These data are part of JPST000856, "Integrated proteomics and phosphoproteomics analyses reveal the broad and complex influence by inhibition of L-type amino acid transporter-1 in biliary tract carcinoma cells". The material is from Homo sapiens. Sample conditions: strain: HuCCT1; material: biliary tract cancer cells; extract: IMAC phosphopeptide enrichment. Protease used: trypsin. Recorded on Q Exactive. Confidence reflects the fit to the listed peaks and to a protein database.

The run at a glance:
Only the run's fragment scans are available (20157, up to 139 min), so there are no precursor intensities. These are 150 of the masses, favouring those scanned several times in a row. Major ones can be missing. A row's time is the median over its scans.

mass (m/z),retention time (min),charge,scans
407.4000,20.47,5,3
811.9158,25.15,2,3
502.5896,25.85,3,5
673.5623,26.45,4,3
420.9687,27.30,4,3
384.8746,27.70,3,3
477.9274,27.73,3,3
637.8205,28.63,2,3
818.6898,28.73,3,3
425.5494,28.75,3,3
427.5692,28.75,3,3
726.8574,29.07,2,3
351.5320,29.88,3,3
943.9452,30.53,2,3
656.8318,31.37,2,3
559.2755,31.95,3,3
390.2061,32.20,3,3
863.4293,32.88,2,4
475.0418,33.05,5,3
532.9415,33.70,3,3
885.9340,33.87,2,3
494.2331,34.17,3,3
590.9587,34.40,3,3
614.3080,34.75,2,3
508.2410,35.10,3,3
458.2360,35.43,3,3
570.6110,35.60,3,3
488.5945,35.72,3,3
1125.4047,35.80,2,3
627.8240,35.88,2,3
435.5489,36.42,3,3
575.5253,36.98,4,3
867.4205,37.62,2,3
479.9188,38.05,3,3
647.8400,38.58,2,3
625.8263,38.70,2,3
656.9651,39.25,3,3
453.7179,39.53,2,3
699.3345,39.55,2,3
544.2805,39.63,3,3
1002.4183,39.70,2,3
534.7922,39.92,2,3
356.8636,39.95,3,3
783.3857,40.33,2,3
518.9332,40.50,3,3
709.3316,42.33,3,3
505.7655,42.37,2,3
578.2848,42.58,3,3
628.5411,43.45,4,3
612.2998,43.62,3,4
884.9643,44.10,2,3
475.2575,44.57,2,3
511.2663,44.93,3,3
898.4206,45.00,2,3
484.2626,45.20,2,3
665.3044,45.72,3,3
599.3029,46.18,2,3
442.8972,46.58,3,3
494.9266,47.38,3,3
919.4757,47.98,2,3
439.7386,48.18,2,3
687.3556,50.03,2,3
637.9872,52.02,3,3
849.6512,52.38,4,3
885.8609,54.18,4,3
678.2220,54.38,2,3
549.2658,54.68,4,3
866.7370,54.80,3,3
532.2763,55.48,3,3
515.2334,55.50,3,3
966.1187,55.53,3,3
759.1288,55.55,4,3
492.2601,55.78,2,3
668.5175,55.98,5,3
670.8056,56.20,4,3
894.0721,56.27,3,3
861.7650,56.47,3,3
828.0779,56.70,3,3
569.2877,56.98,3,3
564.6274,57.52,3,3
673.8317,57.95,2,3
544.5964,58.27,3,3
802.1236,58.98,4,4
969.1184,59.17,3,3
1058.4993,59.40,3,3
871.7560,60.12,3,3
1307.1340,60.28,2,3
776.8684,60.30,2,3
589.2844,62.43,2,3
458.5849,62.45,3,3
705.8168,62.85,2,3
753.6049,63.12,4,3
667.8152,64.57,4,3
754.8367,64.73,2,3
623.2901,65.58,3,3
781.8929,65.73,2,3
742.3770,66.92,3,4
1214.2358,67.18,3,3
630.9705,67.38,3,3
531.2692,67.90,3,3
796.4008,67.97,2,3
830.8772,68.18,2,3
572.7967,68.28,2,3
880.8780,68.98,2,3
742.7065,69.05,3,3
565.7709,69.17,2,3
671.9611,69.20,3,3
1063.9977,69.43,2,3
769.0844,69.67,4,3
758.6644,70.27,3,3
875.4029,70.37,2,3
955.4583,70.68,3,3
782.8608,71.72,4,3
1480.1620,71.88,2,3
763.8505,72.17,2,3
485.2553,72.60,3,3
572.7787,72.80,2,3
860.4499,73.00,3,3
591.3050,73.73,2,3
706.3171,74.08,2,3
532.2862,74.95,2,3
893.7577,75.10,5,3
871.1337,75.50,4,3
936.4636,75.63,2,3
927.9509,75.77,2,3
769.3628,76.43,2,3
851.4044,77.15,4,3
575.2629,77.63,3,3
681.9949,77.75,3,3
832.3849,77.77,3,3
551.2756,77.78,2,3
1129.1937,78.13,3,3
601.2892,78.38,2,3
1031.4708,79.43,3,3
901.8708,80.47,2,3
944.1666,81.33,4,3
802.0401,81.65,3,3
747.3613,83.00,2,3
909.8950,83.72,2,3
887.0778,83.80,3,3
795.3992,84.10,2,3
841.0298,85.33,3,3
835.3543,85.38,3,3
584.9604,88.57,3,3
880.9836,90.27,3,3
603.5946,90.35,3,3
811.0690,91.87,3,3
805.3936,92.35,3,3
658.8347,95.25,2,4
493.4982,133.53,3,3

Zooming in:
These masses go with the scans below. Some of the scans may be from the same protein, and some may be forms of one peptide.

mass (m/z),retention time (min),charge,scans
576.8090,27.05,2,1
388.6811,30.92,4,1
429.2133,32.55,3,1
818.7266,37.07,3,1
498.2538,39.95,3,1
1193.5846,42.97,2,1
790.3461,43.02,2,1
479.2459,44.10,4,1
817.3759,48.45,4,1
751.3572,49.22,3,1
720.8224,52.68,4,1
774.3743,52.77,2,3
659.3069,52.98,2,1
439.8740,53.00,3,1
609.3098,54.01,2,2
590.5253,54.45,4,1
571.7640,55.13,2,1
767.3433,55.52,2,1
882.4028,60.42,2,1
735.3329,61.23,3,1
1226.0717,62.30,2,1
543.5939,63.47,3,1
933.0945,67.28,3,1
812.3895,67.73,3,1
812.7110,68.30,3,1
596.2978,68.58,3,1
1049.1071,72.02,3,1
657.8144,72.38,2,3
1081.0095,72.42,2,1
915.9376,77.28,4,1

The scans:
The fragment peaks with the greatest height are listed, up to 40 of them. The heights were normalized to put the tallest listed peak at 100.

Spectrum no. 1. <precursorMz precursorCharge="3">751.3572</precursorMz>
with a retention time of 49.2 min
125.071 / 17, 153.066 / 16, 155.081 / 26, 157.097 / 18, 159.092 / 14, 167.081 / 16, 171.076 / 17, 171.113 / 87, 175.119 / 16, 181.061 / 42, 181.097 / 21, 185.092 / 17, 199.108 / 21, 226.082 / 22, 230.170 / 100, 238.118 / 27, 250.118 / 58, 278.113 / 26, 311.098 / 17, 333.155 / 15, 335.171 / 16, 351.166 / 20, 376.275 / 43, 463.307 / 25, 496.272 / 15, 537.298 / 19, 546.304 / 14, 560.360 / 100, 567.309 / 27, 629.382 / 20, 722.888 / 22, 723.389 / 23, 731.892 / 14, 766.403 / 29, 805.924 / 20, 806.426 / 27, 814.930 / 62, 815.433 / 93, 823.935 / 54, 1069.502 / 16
Annotated peaks:
- 230.170: tag ion
- 376.275: y1
- 463.307: y2
- 537.298: y9-H3PO4++
- 560.360: y3
- 629.382: y4-H3PO4
- 722.888: y13-H3PO4++
- 723.389: y13-H3PO4++ M+1
- 766.403: y14-H3PO4++
- 814.930: y15-H3PO4++
- 815.433: y15-H3PO4++ M+1
Best match: [Acetyl]-MPGPTPSGTNVGSSGRS[Phospho]PSK[TMT6plex] (prob. 75%); or [Acetyl]-MPGPTPSGTNVGS[Phospho]SGRSPSK[TMT6plex] (prob. 5%)

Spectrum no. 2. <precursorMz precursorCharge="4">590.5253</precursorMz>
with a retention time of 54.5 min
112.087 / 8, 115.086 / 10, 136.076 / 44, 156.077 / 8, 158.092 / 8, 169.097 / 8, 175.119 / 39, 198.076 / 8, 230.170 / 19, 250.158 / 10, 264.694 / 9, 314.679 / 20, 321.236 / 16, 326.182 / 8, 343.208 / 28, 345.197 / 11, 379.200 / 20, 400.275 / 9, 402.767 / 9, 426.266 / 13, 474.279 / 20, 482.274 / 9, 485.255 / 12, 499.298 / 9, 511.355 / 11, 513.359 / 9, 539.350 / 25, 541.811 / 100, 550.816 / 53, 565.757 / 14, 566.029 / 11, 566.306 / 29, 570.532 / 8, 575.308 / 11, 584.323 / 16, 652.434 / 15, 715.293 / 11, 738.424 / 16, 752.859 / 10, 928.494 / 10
Annotated peaks:
- 112.087: imm(R-NH3)
- 136.076: imm(Y)
- 158.092: y1-NH3
- 169.097: internal-PA
- 175.119: y1
- 230.170: tag ion
- 250.158: y4++
- 314.679: y5++
- 326.182: y3-NH3
- 343.208: y3
- 379.200: y6++
- 426.266: b2-NH3
- 474.279: b6++
- 539.350: b3-NH3
- 565.757: y9++
- 566.029: precursor-H3PO4++++
- 566.306: b8-H3PO4++
- 652.434: b4-NH3
- 715.293: y12-H3PO4++
- 752.859: b11-H3PO4++
Best match: [TMT6plex]-RGLLYDS[Phospho]DEEDEERPAR (prob. 99%)

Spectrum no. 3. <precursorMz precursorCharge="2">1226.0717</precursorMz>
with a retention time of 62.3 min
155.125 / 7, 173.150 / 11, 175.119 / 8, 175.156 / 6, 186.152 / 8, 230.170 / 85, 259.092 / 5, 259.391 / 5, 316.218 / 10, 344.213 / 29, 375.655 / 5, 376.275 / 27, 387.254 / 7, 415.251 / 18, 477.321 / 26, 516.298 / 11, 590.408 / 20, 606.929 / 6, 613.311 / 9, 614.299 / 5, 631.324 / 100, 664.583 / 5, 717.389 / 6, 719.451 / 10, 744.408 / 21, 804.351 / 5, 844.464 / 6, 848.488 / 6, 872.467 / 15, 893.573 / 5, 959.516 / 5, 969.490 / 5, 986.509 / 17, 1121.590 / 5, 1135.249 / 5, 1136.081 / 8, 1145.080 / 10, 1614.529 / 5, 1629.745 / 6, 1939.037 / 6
Annotated peaks:
- 230.170: tag ion
- 259.092: internal-EE
- 316.218: a1
- 344.213: b1
- 376.275: y1
- 387.254: a2
- 415.251: b2
- 477.321: y2
- 516.298: b3
- 590.408: y3
- 613.311: b4-H2O
- 614.299: b4-NH3
- 631.324: b4
- 719.451: y4
- 744.408: b5
- 848.488: y5
- 872.467: b6
- 959.516: y6-H2O
- 969.490: b7-NH3
- 986.509: b7
Best match: [TMT6plex]-NATDLQNSS[Phospho]M[Oxidation]SEEELTK[TMT6plex] (prob. 45%); or [TMT6plex]-NATDLQNS[Phospho]SM[Oxidation]SEEELTK[TMT6plex] (prob. 30%); or [TMT6plex]-NATDLQNSSM[Oxidation]S[Phospho]EEELTK[TMT6plex] (prob. 25%)

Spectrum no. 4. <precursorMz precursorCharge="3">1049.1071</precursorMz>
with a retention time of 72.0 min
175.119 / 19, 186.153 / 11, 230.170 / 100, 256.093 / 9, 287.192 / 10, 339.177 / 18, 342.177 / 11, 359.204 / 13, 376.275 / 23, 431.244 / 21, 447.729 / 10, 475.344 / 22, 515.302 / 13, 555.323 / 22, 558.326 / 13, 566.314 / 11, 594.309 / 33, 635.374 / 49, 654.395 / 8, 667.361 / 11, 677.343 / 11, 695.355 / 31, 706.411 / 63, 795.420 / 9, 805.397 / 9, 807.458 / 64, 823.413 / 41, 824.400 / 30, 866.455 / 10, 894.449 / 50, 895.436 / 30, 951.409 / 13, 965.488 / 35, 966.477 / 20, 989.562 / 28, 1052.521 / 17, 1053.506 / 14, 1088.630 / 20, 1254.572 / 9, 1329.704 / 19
Annotated peaks:
- 230.170: tag ion
- 287.192: b1
- 431.244: b3
- 475.344: y2
- 566.314: a4
- 594.309: b4
- 635.374: y3
- 667.361: a5
- 677.343: b5-H2O
- 695.355: b5
- 706.411: y4
- 795.420: a6
- 805.397: b6-H2O
- 807.458: y5
- 823.413: b6
- 866.455: a7
- 894.449: b7
- 965.488: b8
- 989.562: y7-H3PO4
- 1052.521: b9
- 1088.630: y8-H3PO4
- 1254.572: b11
Best match: [TMT6plex]-GGSYTQAASSDS[Phospho]AQGS[Phospho]DVS[Phospho]LTAC[Carbamidomethyl]K[TMT6plex]V (prob. 70%); or [TMT6plex]-GGSYTQAASS[Phospho]DS[Phospho]AQGSDVS[Phospho]LTAC[Carbamidomethyl]K[TMT6plex]V (prob. 10%); or [TMT6plex]-GGSYTQAASS[Phospho]DSAQGS[Phospho]DVS[Phospho]LTAC[Carbamidomethyl]K[TMT6plex]V (prob. 10%)

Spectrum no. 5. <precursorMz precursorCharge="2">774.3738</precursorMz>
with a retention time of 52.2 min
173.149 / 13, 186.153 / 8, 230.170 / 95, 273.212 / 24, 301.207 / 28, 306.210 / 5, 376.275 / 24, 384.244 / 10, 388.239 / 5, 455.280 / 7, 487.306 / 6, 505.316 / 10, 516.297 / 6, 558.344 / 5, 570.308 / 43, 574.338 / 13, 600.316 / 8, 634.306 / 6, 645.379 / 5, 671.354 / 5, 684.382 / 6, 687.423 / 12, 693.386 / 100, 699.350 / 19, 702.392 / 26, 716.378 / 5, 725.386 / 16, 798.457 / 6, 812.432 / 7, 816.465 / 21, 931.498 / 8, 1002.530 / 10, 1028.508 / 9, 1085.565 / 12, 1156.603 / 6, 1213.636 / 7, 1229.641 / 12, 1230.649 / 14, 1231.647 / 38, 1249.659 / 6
Annotated peaks:
- 230.170: tag ion
- 273.212: a1
- 301.207: b1
- 376.275: y1
- 384.244: b2-CH4SO
- 455.280: b3-CH4SO
- 487.306: y2-H2O
- 505.316: y2
- 570.308: b4-CH4SO
- 574.338: y3-H3PO4
- 634.306: b4
- 687.423: y4-H3PO4
- 699.350: b5-CH4SO
- 725.386: precursor-H3PO4++
- 812.432: b6-CH4SO
- 816.465: y5-H3PO4
- 931.498: y6-H3PO4
- 1002.530: y7-H3PO4
Best match: [TMT6plex]-AM[Oxidation]ADELS[Phospho]EK[TMT6plex] (prob. 99%)

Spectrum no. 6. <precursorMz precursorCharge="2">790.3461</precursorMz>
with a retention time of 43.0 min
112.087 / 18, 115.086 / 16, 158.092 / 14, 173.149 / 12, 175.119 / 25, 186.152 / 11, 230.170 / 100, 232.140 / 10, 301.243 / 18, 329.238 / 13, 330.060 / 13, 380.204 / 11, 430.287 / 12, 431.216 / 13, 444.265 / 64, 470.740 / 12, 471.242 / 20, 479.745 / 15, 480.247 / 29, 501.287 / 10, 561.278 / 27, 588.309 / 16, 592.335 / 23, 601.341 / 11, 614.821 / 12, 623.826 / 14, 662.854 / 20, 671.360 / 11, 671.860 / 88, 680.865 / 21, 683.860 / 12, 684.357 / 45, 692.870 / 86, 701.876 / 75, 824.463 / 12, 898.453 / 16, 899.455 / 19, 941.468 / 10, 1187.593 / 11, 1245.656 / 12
Annotated peaks:
- 112.087: imm(R-NH3)
- 158.092: y1-NH3
- 175.119: y1
- 230.170: tag ion
- 232.140: y2
- 301.243: a1
- 329.238: b1
- 444.265: b2
- 501.287: b3
- 561.278: y5-H3PO4
Best match: [TMT6plex]-VDGPRS[Phospho]PS[Phospho]YGR (prob. 95%)

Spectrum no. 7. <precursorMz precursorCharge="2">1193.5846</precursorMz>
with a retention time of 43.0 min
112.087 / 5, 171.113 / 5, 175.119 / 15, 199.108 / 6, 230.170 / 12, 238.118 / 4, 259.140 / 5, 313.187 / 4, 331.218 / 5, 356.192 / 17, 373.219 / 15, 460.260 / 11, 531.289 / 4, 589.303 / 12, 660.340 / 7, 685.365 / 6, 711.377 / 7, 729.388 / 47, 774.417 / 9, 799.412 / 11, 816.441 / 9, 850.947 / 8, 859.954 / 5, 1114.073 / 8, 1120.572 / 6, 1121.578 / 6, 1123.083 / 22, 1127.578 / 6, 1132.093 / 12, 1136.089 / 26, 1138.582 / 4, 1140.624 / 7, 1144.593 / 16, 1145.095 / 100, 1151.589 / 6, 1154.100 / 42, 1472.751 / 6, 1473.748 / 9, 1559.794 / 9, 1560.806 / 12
Annotated peaks:
- 112.087: imm(R-NH3)
- 175.119: y1
- 230.170: tag ion
- 259.140: y2-NH3
- 331.218: b1
- 356.192: y3-NH3
- 373.219: y3
- 460.260: b2
- 531.289: y5
- 589.303: b3
- 660.340: b4
- 711.377: y7-H2O
- 729.388: y7
- 799.412: b5-NH3
- 816.441: b5
- 1120.572: y12-H3PO4
- 1121.578: y12-H3PO4 M+1
- 1144.593: precursor-H3PO4++
- 1151.589: b9-NH3
- 1472.751: y16-H3PO4
- 1473.748: y16-H3PO4 M+1
- 1559.794: b14-H3PO4
- 1560.806: b14-H3PO4 M+1
Best match: [TMT6plex]-TEEARPSPAPGPGT[Phospho]PTGTPTR (prob. 90%); or [TMT6plex]-TEEARPS[Phospho]PAPGPGTPTGTPTR (prob. 5%)

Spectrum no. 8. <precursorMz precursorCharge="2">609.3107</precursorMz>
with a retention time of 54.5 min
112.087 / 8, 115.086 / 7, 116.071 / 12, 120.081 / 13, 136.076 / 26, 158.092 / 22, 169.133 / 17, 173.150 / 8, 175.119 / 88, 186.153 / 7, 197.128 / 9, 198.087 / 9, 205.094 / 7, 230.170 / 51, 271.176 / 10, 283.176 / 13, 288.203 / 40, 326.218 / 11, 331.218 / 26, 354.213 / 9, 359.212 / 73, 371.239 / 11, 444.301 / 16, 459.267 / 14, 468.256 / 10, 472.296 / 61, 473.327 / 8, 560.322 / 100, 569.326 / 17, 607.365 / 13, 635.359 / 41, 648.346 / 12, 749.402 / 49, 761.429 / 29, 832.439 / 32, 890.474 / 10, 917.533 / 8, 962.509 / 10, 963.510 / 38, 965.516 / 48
Annotated peaks:
- 112.087: imm(R-NH3)
- 136.076: imm(Y)
- 158.092: y1-NH3
- 175.119: y1
- 230.170: tag ion
- 271.176: y2-NH3
- 288.203: y2
- 331.218: a1
- 359.212: b1
- 371.239: y3-H3PO4
- 444.301: a2
- 472.296: b2
- 560.322: precursor-H3PO4++
- 607.365: a3
- 635.359: b3
- 648.346: y5-H3PO4
- 749.402: b4
- 761.429: y6-H3PO4
- 832.439: b5-H3PO4
Best match: [TMT6plex]-ELYNT[Phospho]IR (prob. 95%)

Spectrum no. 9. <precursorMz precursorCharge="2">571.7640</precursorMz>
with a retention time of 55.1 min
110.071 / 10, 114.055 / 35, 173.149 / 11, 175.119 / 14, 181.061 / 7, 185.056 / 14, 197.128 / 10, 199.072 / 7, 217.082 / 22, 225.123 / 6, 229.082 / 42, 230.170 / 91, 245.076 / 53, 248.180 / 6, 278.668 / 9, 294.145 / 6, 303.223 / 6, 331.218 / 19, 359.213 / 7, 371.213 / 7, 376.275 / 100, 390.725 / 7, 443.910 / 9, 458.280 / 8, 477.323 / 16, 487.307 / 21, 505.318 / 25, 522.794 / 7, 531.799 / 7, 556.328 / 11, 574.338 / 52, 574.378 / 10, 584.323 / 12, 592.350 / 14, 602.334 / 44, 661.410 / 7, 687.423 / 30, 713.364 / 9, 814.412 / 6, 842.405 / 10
Relative to scan 5, the neutral mass is about 405.22 Da lighter. The peaks in common include scan 5's y1 and y2. Moved by the same mass: that scan's b4 to 229.082 (b2 here).
Annotated peaks:
- 114.055: b1
- 229.082: b2
- 230.170: tag ion
- 376.275: y1
- 487.307: y2-H2O
- 505.318: y2
- 574.338: y3-H3PO4
- 687.423: y4-H3PO4
Best match: [Acetyl]-ADELS[Phospho]EK[TMT6plex] (prob. 99%)

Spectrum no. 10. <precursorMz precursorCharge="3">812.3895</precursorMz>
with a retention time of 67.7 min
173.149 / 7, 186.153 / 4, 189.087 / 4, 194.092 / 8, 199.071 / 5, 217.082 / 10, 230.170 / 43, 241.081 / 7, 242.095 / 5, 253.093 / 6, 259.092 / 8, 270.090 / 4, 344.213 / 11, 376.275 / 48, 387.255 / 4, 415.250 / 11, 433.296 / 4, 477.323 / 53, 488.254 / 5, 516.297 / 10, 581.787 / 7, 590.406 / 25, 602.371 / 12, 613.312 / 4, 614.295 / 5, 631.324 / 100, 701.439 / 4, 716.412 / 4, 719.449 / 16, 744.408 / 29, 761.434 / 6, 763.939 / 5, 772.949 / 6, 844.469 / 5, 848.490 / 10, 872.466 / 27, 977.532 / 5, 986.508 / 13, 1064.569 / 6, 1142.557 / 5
Annotated peaks:
- 189.087: internal-TD-CO
- 199.071: internal-TD-H2O
- 217.082: internal-TD
- 230.170: tag ion
- 241.081: internal-EE-H2O
- 259.092: internal-EE
- 344.213: b1
- 376.275: y1
- 387.255: a2
- 415.250: b2
- 477.323: y2
- 516.297: b3
- 590.406: y3
- 613.312: b4-H2O
- 614.295: b4-NH3
- 631.324: b4
- 701.439: y4-H2O
- 716.412: a5
- 719.449: y4
- 744.408: b5
- 844.469: a6
- 848.490: y5
- 872.466: b6
- 977.532: y6
- 986.508: b7
- 1064.569: y7
- 1142.557: b9-H3PO4
Best match: [TMT6plex]-NATDLQNSS[Phospho]MSEEELTK[TMT6plex] (prob. 55%); or [TMT6plex]-NATDLQNS[Phospho]SMSEEELTK[TMT6plex] (prob. 40%)

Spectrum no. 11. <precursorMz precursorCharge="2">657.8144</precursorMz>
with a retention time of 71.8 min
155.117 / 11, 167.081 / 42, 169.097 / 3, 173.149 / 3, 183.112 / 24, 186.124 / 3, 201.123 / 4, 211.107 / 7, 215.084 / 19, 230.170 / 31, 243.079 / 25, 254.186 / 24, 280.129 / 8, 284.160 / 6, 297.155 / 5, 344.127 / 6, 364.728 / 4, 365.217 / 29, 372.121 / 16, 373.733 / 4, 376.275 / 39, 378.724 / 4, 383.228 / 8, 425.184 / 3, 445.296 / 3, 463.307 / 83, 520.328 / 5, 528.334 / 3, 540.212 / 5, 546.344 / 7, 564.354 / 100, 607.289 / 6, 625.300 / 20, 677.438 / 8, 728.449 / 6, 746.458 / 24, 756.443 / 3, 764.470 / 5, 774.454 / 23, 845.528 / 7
Annotated peaks:
- 230.170: tag ion
- 243.079: b2-H2O
- 376.275: y1
- 445.296: y2-H2O
- 463.307: y2
Best match: [Acetyl]-MSVDPLS[Phospho]SK[TMT6plex] (prob. 45%); or [Acetyl]-MS[Phospho]VDPLSSK[TMT6plex] (prob. 40%)

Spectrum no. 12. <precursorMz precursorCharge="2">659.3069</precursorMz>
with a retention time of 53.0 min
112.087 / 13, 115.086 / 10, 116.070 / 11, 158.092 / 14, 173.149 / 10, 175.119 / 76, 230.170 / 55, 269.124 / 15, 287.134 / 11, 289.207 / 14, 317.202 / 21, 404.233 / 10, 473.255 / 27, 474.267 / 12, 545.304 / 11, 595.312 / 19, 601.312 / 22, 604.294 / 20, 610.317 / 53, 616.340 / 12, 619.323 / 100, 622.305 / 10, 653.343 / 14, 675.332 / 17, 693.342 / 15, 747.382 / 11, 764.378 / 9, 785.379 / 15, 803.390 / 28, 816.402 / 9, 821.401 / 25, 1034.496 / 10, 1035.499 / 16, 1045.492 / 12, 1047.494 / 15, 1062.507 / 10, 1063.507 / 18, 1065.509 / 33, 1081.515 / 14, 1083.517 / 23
Annotated peaks:
- 112.087: imm(R-NH3)
- 158.092: y1-NH3
- 175.119: y1
- 230.170: tag ion
- 287.134: y2-NH3
- 289.207: a1
- 317.202: b1
- 404.233: b2
- 473.255: b3-H3PO4
- 474.267: y4
- 545.304: y5
- 604.294: b4-H3PO4
- 610.317: precursor-H3PO4++
- 616.340: y6
- 675.332: b5-H3PO4
- 747.382: y7
- 803.390: b7-H3PO4
- 816.402: y8-H3PO4
Best match: [TMT6plex]-SSS[Phospho]MAAGLER (prob. 99%)

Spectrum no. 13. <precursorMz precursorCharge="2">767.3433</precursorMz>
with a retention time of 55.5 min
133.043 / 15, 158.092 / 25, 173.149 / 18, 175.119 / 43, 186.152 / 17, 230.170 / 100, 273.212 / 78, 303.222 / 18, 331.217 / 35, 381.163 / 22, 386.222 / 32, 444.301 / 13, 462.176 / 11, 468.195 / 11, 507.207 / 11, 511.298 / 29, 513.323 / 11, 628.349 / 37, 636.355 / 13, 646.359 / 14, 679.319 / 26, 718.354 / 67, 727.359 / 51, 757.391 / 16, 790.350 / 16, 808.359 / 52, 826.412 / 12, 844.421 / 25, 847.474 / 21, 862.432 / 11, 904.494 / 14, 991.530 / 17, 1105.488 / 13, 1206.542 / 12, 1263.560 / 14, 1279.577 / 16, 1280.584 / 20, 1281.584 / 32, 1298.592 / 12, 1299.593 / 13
Annotated peaks:
- 133.043: imm(C(cam))
- 158.092: y1-NH3
- 175.119: y1
- 230.170: tag ion
- 303.222: a1
- 331.217: b1
- 444.301: b2
- 462.176: y4-NH3
- 513.323: b3-H3PO4
- 628.349: b4-H3PO4
- 679.319: y6
- 718.354: precursor-H3PO4++
- 757.391: b5-H3PO4
- 790.350: y7-H2O
- 808.359: y7
- 844.421: b6-H3PO4
- 1105.488: y10-H3PO4
Best match: [TMT6plex]-TLS[Phospho]DESLC[Carbamidomethyl]SGR (prob. 99%)

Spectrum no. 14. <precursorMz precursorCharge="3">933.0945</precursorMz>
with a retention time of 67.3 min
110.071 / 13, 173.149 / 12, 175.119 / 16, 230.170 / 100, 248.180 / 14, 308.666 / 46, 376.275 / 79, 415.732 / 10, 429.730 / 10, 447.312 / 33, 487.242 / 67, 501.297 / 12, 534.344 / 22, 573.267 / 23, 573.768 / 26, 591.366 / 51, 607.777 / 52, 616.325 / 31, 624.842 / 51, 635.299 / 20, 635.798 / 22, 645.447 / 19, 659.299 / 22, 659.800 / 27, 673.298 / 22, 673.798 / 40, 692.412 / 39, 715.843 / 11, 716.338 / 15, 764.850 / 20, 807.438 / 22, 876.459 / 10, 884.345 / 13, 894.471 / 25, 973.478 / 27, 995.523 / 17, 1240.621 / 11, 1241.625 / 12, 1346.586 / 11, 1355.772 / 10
Annotated peaks:
- 230.170: tag ion
- 308.666: b3++
- 376.275: y1
- 429.730: b5++
- 447.312: y2
- 487.242: b6++
- 501.297: b2
- 534.344: y3
- 573.267: b8++
- 573.768: b8++ M+1
- 591.366: y4
- 607.777: b9-H3PO4++
- 616.325: b3
- 673.298: b10-H3PO4++
- 673.798: b10-H3PO4++ M+1
- 692.412: y5
- 807.438: y6
- 876.459: y7-H2O
- 894.471: y7
- 973.478: b6
- 995.523: y8
- 1240.621: y11
- 1241.625: y11 M+1
Best match: [TMT6plex]-RDDIEDGDS[Phospho]MISSATSDTGSAK[TMT6plex] as its M+1 isotope (prob. 99%)

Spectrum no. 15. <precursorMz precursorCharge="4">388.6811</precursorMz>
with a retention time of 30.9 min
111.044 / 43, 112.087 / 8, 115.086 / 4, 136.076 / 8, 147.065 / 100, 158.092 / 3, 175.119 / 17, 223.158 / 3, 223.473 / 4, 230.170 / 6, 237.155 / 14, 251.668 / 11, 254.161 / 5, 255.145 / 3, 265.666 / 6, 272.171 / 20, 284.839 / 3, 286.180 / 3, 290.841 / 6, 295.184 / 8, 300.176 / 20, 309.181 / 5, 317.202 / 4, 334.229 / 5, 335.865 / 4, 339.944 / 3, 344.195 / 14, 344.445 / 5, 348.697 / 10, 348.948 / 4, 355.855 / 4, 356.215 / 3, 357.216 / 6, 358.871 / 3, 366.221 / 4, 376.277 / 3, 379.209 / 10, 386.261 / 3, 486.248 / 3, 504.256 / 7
Annotated peaks:
- 112.087: imm(R-NH3)
- 136.076: imm(Y)
- 158.092: y1-NH3
- 175.119: y1
- 230.170: tag ion
- 237.155: b2++
- 254.161: y2-H2O
- 255.145: y2-NH3
- 265.666: b3++
- 272.171: y2
- 300.176: b4-H3PO4++
- 317.202: b1
- 379.209: y6-H3PO4++
- 504.256: y4-H3PO4
Best match: [TMT6plex]-SRGS[Phospho]PRYS[Phospho]PR (prob. 98%)

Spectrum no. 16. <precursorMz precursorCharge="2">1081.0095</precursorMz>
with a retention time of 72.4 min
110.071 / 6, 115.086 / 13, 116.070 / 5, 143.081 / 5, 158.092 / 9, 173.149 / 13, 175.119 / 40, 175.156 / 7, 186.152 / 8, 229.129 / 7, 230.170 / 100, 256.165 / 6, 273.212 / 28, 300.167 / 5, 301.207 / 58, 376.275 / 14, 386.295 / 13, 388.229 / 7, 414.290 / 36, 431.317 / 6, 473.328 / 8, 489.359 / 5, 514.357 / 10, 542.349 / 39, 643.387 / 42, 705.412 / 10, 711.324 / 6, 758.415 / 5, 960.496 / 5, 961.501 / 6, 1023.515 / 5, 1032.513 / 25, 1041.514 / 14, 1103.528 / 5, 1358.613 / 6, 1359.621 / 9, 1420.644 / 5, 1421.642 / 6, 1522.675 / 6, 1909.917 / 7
Annotated peaks:
- 115.086: internal-AA-CO
- 143.081: internal-AA
- 158.092: y1-NH3
- 175.119: y1
- 229.129: y2-NH3
- 230.170: tag ion
- 256.165: internal-AAL
- 273.212: a1
- 300.167: y3-NH3
- 301.207: b1
- 386.295: a2
- 388.229: y4
- 414.290: b2
- 514.357: a3
- 542.349: b3
- 643.387: y7
- 705.412: b4
- 758.415: y8
- 960.496: b7-H3PO4
- 961.501: b7-H3PO4 M+1
- 1103.528: y11
- 1358.613: y14-H3PO4
- 1359.621: y14-H3PO4 M+1
- 1420.644: b11-H3PO4
- 1421.642: b11-H3PO4 M+1
Best match: [TMT6plex]-ALQYGS[Phospho]ESEEDAALAAAR (prob. 95%)

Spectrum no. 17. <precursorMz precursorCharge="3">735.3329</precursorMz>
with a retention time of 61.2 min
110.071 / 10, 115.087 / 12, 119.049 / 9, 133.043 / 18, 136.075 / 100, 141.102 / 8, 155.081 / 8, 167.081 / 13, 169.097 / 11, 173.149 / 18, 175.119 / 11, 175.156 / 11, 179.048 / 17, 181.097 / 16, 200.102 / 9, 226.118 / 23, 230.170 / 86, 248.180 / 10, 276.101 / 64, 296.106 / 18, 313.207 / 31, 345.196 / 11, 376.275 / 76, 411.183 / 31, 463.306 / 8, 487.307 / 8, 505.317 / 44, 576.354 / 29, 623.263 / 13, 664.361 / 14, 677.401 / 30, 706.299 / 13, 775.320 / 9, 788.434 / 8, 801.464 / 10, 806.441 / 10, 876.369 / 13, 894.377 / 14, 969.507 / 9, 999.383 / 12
Annotated peaks:
- 133.043: imm(C(cam))
- 136.075: imm(Y)
- 230.170: tag ion
- 376.275: y1
- 411.183: b1
- 487.307: y2-H2O
- 505.317: y2
- 576.354: y3
- 623.263: b3
- 677.401: y4
- 706.299: b4-H2O
- 788.434: y5-H2O
- 806.441: y5
- 894.377: b6-H2O
- 969.507: y6
Best match: [TMT6plex]-T[Phospho]PDTSTYC[Carbamidomethyl]YETAEK[TMT6plex] (prob. 99%)

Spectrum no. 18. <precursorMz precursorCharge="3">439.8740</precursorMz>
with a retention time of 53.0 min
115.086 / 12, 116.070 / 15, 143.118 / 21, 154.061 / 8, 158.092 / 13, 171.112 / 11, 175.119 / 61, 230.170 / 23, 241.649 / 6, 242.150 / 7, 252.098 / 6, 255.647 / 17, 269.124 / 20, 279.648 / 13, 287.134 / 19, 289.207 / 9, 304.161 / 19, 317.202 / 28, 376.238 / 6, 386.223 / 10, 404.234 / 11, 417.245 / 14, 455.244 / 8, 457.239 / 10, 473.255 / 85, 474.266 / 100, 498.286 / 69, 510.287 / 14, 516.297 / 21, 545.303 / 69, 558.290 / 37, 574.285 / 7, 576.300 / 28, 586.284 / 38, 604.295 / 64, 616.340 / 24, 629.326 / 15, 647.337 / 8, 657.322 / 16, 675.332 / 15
The same neutral mass as scan 12, at another charge and at about the same time. Shared peaks include scan 12's b1, b2, y1, y4, y5 and y6.
Annotated peaks:
- 143.118: internal-GL-CO
- 158.092: y1-NH3
- 171.112: internal-GL
- 175.119: y1
- 230.170: tag ion
- 242.150: internal-AGL
- 287.134: y2-NH3
- 289.207: a1
- 304.161: y2
- 317.202: b1
- 376.238: a2
- 386.223: b2-H2O
- 404.234: b2
- 417.245: y3
- 457.239: y4-NH3
- 473.255: b3-H3PO4
- 474.266: y4
- 545.303: y5
- 604.295: b4-H3PO4
- 616.340: y6
- 675.332: b5-H3PO4
Best match: [TMT6plex]-SSS[Phospho]MAAGLER (prob. 95%)

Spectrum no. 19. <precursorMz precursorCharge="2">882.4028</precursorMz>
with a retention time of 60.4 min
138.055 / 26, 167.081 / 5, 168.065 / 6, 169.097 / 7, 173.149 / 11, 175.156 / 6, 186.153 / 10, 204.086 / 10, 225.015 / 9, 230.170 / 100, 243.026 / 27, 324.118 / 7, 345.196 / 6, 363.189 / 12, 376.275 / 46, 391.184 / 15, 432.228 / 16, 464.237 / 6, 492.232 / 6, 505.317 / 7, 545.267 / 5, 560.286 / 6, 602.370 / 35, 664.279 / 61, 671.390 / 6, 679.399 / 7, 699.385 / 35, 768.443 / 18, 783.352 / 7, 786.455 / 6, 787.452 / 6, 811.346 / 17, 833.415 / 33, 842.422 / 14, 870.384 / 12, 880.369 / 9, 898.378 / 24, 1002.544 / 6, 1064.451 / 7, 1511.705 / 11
Annotated peaks:
- 230.170: tag ion
- 376.275: y1
- 505.317: y2
- 602.370: y3
- 671.390: y4-H3PO4
- 768.443: y5-H3PO4
- 1002.544: y7-H3PO4
Best match: [TMT6plex]-C[Carbamidomethyl]TGDFSPS[Phospho]PEK[TMT6plex] as its M+1 isotope (prob. 50%); or [TMT6plex]-C[Carbamidomethyl]TGDFS[Phospho]PSPEK[TMT6plex] as its M+1 isotope (prob. 20%)

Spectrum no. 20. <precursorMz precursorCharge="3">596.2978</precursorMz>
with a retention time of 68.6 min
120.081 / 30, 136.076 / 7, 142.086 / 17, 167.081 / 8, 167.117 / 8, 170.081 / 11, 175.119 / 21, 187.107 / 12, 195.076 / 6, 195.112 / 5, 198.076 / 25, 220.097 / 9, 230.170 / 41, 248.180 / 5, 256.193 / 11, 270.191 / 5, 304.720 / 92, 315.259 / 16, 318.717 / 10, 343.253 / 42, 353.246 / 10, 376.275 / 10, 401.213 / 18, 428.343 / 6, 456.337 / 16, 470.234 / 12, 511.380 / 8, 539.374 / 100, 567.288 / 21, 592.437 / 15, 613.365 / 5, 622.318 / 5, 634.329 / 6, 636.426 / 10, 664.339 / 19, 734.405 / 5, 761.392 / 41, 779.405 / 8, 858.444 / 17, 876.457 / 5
Annotated peaks:
- 167.117: internal-PP-CO
- 175.119: y1
- 195.112: internal-PP
- 230.170: tag ion
- 315.259: a1
- 343.253: b1
- 401.213: y3
- 428.343: a2
- 456.337: b2
- 470.234: y4-H3PO4
- 539.374: b3-H3PO4
- 567.288: y5-H3PO4
- 636.426: b4-H3PO4
- 664.339: y6-H3PO4
- 734.405: b4
- 761.392: y7-H3PO4
- 858.444: y8-H3PO4
Best match: [TMT6plex]-LIT[Phospho]PPPPPPS[Phospho]PER (prob. 99%)

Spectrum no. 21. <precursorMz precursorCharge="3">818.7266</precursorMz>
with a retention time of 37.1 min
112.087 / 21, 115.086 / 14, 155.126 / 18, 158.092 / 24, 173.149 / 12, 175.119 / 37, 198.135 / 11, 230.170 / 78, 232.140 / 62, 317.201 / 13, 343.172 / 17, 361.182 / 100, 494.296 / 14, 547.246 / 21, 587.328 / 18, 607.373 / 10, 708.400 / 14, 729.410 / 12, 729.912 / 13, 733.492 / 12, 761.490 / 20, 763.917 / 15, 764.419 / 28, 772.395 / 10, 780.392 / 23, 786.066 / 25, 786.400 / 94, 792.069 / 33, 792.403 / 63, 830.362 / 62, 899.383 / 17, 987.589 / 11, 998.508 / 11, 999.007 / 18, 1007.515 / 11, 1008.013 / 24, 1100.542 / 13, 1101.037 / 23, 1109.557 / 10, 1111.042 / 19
Annotated peaks:
- 112.087: imm(R-NH3)
- 158.092: y1-NH3
- 175.119: y1
- 230.170: tag ion
- 232.140: y2
- 317.201: b1
- 343.172: y3-H2O
- 361.182: y3
- 494.296: b5++
- 547.246: y5
- 587.328: b7++
- 729.410: b10++
- 729.912: b10++ M+1
- 733.492: a3
- 761.490: b3
- 763.917: b11-H3PO4++
- 786.066: precursor-H3PO4+++
- 830.362: y8
- 899.383: y9-H3PO4
- 987.589: b5
- 998.508: b16-H3PO4++
- 999.007: b16-H3PO4++ M+1
Best match: [TMT6plex]-SSK[TMT6plex]PEGEAGRS[Phospho]PGEADEGR (prob. 99%)

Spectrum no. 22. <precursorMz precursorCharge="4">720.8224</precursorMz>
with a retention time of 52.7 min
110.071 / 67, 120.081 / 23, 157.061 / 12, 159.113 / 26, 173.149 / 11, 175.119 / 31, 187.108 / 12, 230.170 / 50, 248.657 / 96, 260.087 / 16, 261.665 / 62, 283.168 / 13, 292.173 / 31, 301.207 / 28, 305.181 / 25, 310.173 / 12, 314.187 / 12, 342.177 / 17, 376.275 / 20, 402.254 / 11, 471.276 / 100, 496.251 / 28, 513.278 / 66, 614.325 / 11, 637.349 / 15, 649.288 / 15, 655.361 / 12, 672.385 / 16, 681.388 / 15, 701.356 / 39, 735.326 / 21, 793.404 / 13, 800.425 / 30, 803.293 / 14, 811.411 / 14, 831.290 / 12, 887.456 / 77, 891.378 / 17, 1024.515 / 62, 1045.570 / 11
Annotated peaks:
- 110.071: imm(H)
- 120.081: imm(F)
- 159.113: internal-SV-CO
- 175.119: y1
- 187.108: internal-SV
- 230.170: tag ion
- 260.087: internal-SGD
- 301.207: b1
- 342.177: y10+++
- 402.254: b2
- 471.276: b3-H3PO4
- 496.251: y5-NH3
- 513.278: y5
- 614.325: y6
- 655.361: b5-H3PO4
- 701.356: y7
- 735.326: b5-H2O
- 800.425: y8
- 887.456: y9
- 1024.515: y10
Best match: [TMT6plex]-ATS[Phospho]PSSSVSGDFDDGHHSVSTPGPSR (prob. 90%)

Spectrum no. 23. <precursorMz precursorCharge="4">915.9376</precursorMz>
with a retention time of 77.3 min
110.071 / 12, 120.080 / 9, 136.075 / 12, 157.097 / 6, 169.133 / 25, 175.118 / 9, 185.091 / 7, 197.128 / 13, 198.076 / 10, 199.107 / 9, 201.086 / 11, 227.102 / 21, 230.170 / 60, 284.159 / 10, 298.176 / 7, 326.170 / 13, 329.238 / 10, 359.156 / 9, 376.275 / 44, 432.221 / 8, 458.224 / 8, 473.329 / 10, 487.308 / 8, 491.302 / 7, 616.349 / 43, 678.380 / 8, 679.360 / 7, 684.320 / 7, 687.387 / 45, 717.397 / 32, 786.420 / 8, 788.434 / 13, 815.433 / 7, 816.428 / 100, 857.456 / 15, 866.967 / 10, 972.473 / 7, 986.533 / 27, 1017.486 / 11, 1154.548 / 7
Annotated peaks:
- 110.071: imm(H)
- 157.097: internal-SP-CO
- 169.133: internal-PV-CO
- 185.091: internal-SP
- 197.128: internal-PV
- 199.107: internal-PE-CO
- 201.086: internal-AE
- 227.102: internal-PE
- 230.170: tag ion
- 284.159: internal-PVS
- 326.170: internal-PEV
- 329.238: b1
- 359.156: internal-TQE
- 376.275: y1
- 458.224: internal-EVTQ
- 487.308: b3
- 491.302: y2
- 616.349: b4
- 684.320: internal-PEVTQE
- 687.387: b5
- 717.397: y4
- 786.420: y5-H3PO4
- 788.434: a6
- 816.428: b6
- 857.456: y6-H3PO4
- 986.533: b8
- 1017.486: y7-H3PO4
- 1154.548: y8-H3PO4
Best match: [TMT6plex]-VSAEAEVAPVSPEVTQEVVEEHC[Carbamidomethyl]AS[Phospho]PEDK[TMT6plex] (prob. 90%)

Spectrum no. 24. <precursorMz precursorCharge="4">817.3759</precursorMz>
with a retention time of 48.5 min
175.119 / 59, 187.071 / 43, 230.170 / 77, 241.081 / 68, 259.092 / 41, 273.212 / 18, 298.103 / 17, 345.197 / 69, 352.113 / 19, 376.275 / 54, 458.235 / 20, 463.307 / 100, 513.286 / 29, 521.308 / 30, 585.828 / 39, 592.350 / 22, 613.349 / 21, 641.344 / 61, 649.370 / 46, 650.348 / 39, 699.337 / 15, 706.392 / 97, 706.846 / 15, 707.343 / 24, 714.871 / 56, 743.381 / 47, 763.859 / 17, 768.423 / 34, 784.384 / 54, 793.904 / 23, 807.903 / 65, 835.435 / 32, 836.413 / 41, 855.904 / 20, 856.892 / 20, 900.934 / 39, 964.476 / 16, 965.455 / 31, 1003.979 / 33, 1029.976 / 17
Annotated peaks: -
Best match: none found

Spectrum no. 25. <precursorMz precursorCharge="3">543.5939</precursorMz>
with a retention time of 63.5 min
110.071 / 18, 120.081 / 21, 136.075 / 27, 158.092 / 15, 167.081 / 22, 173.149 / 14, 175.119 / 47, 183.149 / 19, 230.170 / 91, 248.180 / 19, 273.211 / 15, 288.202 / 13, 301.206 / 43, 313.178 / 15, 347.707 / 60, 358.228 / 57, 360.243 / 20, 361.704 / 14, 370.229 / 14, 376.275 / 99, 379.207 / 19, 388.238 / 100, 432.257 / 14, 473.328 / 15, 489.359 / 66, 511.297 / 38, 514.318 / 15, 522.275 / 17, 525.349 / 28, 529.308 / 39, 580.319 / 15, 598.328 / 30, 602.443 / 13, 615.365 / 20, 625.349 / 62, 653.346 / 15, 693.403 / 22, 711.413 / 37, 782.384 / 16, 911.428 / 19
Annotated peaks:
- 158.092: y1-NH3
- 175.119: y1
- 230.170: tag ion
- 273.211: a1
- 288.202: y2
- 301.206: b1
- 360.243: a2
- 370.229: b2-H2O
- 388.238: b2
- 432.257: y4
- 511.297: y5-H2O
- 529.308: y5
- 598.328: y6-H3PO4
- 625.349: b5-H3PO4
- 711.413: y7-H3PO4
Best match: [TMT6plex]-ASPGT[Phospho]PLS[Phospho]PGSLR (prob. 98%)

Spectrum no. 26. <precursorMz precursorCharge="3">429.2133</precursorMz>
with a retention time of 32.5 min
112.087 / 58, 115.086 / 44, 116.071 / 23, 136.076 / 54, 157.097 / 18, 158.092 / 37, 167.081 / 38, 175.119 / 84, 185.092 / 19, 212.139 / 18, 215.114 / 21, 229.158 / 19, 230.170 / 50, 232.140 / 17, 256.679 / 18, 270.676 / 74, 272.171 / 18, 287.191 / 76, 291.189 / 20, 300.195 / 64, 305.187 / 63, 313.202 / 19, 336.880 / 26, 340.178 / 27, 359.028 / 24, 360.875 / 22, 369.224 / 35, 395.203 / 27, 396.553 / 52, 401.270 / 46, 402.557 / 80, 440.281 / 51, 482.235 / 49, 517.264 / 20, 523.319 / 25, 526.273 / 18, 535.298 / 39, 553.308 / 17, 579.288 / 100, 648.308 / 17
Annotated peaks:
- 112.087: imm(R-NH3)
- 136.076: imm(Y)
- 157.097: internal-PS-CO
- 158.092: y1-NH3
- 167.081: internal-PS-H2O
- 175.119: y1
- 185.092: internal-PS
- 215.114: y2-NH3
- 230.170: tag ion
- 232.140: y2
- 270.676: b3++
- 287.191: b1
- 305.187: b4-H3PO4++
- 395.203: y3
- 396.553: precursor-H3PO4+++
- 482.235: y4
- 523.319: b3-NH3
- 579.288: y5
- 648.308: y6-H3PO4
Best match: [TMT6plex]-GPRS[Phospho]PSYGR (prob. 99%)

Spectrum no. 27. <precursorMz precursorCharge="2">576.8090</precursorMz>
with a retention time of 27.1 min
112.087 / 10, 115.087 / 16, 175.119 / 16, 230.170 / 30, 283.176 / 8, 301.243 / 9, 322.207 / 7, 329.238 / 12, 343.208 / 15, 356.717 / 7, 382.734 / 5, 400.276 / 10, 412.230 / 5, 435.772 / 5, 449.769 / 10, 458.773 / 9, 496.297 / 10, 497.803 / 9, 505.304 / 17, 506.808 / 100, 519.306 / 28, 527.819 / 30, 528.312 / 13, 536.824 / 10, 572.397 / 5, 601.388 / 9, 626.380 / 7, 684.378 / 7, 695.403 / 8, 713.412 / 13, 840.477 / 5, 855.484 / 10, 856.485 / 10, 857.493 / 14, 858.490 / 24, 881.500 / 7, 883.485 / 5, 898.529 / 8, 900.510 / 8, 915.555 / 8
Annotated peaks:
- 112.087: imm(R-NH3)
- 175.119: y1
- 230.170: tag ion
- 301.243: a1
- 322.207: b4++
- 329.238: b1
- 343.208: y3
- 356.717: b5-H3PO4++
- 400.276: b2
- 412.230: y4-H3PO4
- 527.819: precursor-H3PO4++
- 626.380: b4-NH3
Best match: [TMT6plex]-VASRS[Phospho]PAR (prob. 99%)

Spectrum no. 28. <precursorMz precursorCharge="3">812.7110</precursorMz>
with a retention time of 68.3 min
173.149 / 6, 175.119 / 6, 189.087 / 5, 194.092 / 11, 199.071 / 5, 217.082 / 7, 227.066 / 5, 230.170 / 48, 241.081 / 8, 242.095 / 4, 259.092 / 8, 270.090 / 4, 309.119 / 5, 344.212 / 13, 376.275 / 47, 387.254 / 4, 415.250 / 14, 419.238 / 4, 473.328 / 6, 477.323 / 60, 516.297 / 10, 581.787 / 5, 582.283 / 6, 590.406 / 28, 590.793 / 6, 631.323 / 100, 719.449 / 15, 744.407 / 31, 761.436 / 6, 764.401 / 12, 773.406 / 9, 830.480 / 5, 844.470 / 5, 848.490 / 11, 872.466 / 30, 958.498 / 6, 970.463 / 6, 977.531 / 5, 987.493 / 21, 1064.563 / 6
Annotated peaks:
- 189.087: internal-TD-CO
- 199.071: internal-TD-H2O
- 217.082: internal-TD
- 230.170: tag ion
- 241.081: internal-EE-H2O
- 259.092: internal-EE
- 344.212: b1
- 376.275: y1
- 387.254: a2
- 415.250: b2
- 477.323: y2
- 516.297: b3
- 590.406: y3
- 631.323: b4
- 719.449: y4
- 744.407: b5
- 830.480: y5-H2O
- 844.470: a6
- 848.490: y5
- 872.466: b6
- 970.463: b7-NH3
- 977.531: y6
- 987.493: b7
- 1064.563: y7
Best match: [TMT6plex]-NATDLQN[Deamidated]S[Phospho]SMSEEELTK[TMT6plex] (prob. 85%)

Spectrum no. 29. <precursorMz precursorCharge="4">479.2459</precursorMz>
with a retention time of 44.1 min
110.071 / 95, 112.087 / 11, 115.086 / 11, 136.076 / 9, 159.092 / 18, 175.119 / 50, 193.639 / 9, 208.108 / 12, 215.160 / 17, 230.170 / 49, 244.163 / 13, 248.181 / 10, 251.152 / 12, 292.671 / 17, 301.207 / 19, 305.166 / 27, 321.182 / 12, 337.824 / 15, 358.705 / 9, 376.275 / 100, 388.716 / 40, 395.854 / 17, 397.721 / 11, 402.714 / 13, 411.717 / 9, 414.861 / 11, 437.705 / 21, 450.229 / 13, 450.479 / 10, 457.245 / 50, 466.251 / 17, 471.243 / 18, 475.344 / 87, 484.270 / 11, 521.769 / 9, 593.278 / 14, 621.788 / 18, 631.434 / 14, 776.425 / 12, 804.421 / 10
Annotated peaks:
- 110.071: imm(H)
- 112.087: imm(R-NH3)
- 136.076: imm(Y)
- 193.639: b1++
- 230.170: tag ion
- 292.671: b3-H3PO4++
- 321.182: b4-H3PO4++
- 376.275: y1
- 402.714: b5-H3PO4++
- 471.243: b6-H3PO4++
- 475.344: y2
- 593.278: b8-H3PO4++
- 621.788: b9-H3PO4++
- 631.434: y4
- 804.421: b5-H3PO4
Best match: [TMT6plex]-RES[Phospho]GYHEN[Deamidated]GVVK[TMT6plex] (prob. 90%)

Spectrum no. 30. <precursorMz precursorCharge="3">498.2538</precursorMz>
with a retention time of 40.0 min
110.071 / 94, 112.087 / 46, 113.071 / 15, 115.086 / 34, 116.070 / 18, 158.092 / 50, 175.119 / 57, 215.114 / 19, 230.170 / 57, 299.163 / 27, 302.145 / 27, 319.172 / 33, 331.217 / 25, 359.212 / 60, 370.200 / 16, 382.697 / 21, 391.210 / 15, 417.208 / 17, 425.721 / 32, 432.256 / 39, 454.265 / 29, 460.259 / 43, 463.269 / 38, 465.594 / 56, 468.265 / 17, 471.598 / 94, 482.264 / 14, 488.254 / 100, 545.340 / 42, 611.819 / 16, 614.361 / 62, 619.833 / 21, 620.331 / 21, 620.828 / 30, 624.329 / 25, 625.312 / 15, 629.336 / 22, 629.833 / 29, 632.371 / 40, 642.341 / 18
Annotated peaks:
- 110.071: imm(H)
- 112.087: imm(R-NH3)
- 158.092: y1-NH3
- 175.119: y1
- 215.114: y2-NH3
- 230.170: tag ion
- 302.145: y3-NH3
- 319.172: y3
- 331.217: a1
- 359.212: b1
- 382.697: b4-NH3++
- 391.210: b4++
- 425.721: b5-H3PO4++
- 432.256: y4
- 454.265: y8-H3PO4++
- 460.259: a2
- 465.594: precursor-H3PO4+++
- 482.264: b6-H3PO4++
- 488.254: b2
- 545.340: y5
- 614.361: y6-H3PO4
- 625.312: b3
Best match: [TMT6plex]-EEHRS[Phospho]LLSGR (prob. 99%)

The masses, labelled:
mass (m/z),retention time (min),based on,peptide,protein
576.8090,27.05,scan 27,[TMT6plex]-VASRS[Phospho]PAR,SYNPO (or a close relative)
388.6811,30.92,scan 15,[TMT6plex]-SRGS[Phospho]PRYS[Phospho]PR,SRSF1
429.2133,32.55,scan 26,[TMT6plex]-GPRS[Phospho]PSYGR,SRSF1
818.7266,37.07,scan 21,[TMT6plex]-SSK[TMT6plex]PEGEAGRS[Phospho]PGEADEGR,SIPA1L3
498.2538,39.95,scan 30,[TMT6plex]-EEHRS[Phospho]LLSGR,DSG2
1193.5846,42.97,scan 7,[TMT6plex]-TEEARPSPAPGPGT[Phospho]PTGTPTR (site uncertain),TBC1D10B
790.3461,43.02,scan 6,[TMT6plex]-VDGPRS[Phospho]PS[Phospho]YGR,SRSF1
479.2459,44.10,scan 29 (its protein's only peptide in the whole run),[TMT6plex]-RES[Phospho]GYHEN[Deamidated]GVVK[TMT6plex],TRAM2 (rests on one peptide)
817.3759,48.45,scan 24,unknown,-
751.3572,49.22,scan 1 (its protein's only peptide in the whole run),[Acetyl]-MPGPTPSGTNVGSSGRS[Phospho]PSK[TMT6plex] (uncertain),"SEC61B, if the peptide is right (rests on one peptide)"
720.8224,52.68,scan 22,[TMT6plex]-ATS[Phospho]PSSSVSGDFDDGHHSVSTPGPSR,PBRM1
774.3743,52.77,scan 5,[TMT6plex]-AM[Oxidation]ADELS[Phospho]EK[TMT6plex],CAV1
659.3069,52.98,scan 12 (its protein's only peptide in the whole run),[TMT6plex]-SSS[Phospho]MAAGLER,BAIAP2 (or a close relative) (rests on one peptide)
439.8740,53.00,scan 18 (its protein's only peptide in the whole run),[TMT6plex]-SSS[Phospho]MAAGLER,BAIAP2 (or a close relative) (rests on one peptide)
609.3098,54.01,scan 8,[TMT6plex]-ELYNT[Phospho]IR,PBRM1 (or a close relative)
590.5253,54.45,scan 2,[TMT6plex]-RGLLYDS[Phospho]DEEDEERPAR,MCM2
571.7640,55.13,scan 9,[Acetyl]-ADELS[Phospho]EK[TMT6plex],CAV1
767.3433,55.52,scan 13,[TMT6plex]-TLS[Phospho]DESLC[Carbamidomethyl]SGR,SIPA1L3
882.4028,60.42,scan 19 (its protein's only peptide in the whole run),[TMT6plex]-C[Carbamidomethyl]TGDFSPS[Phospho]PEK[TMT6plex] as its M+1 isotope (uncertain),"TASOR2, if the peptide is right (rests on one peptide)"
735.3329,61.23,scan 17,[TMT6plex]-T[Phospho]PDTSTYC[Carbamidomethyl]YETAEK[TMT6plex],MAP1B
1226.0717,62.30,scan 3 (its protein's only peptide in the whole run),[TMT6plex]-NATDLQNSS[Phospho]M[Oxidation]SEEELTK[TMT6plex] (site uncertain),PEX19 (rests on one peptide)
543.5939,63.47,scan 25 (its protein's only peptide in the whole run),[TMT6plex]-ASPGT[Phospho]PLS[Phospho]PGSLR,SLCO4A1 (rests on one peptide)
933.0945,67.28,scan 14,[TMT6plex]-RDDIEDGDS[Phospho]MISSATSDTGSAK[TMT6plex] as its M+1 isotope,PBRM1
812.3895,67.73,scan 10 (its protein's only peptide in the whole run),[TMT6plex]-NATDLQNSS[Phospho]MSEEELTK[TMT6plex] (site uncertain),PEX19 (rests on one peptide)
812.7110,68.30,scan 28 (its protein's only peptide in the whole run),[TMT6plex]-NATDLQN[Deamidated]S[Phospho]SMSEEELTK[TMT6plex],PEX19 (rests on one peptide)
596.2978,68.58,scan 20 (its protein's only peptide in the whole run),[TMT6plex]-LIT[Phospho]PPPPPPS[Phospho]PER,PRR11 (rests on one peptide)
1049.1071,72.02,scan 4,[TMT6plex]-GGSYTQAASSDS[Phospho]AQGS[Phospho]DVS[Phospho]LTAC[Carbamidomethyl]K[TMT6plex]V (site uncertain),HLA-A
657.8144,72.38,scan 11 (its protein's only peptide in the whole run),[Acetyl]-MSVDPLS[Phospho]SK[TMT6plex] (site uncertain),MAFF (rests on one peptide)
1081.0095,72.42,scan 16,[TMT6plex]-ALQYGS[Phospho]ESEEDAALAAAR,PBRM1
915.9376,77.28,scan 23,[TMT6plex]-VSAEAEVAPVSPEVTQEVVEEHC[Carbamidomethyl]AS[Phospho]PEDK[TMT6plex],MAP1B

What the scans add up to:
- Scans 5 and 9: 2 peptides of Caveolin-1 (CAV1, Q03135). These scans cover residues 31-39 of its 178 residues.
- Scans 6, 15 and 26: 3 peptides of Serine/arginine-rich splicing factor 1 (SRSF1, Q07955). These scans cover residues 194-204 and 231-240 of its 248 residues.
- Scans 8, 14, 16 and 22: 4 peptides of Protein polybromo-1 (PBRM1, Q86U86). These scans cover residues 8-33, 52-58, 348-365 and 490-511 of its 1689 residues. 1 of the peptides could also come from a close relative.
- Scans 13 and 21: 2 peptides of Signal-induced proliferation-associated 1-like protein 3 (SIPA1L3, O60292). These scans cover residues 307-325 and 1542-1552 of its 1781 residues.
- Scans 17 and 23: 2 peptides of Microtubule-associated protein 1B (MAP1B, P46821). These scans cover residues 1288-1316 and 2034-2047 of its 2468 residues.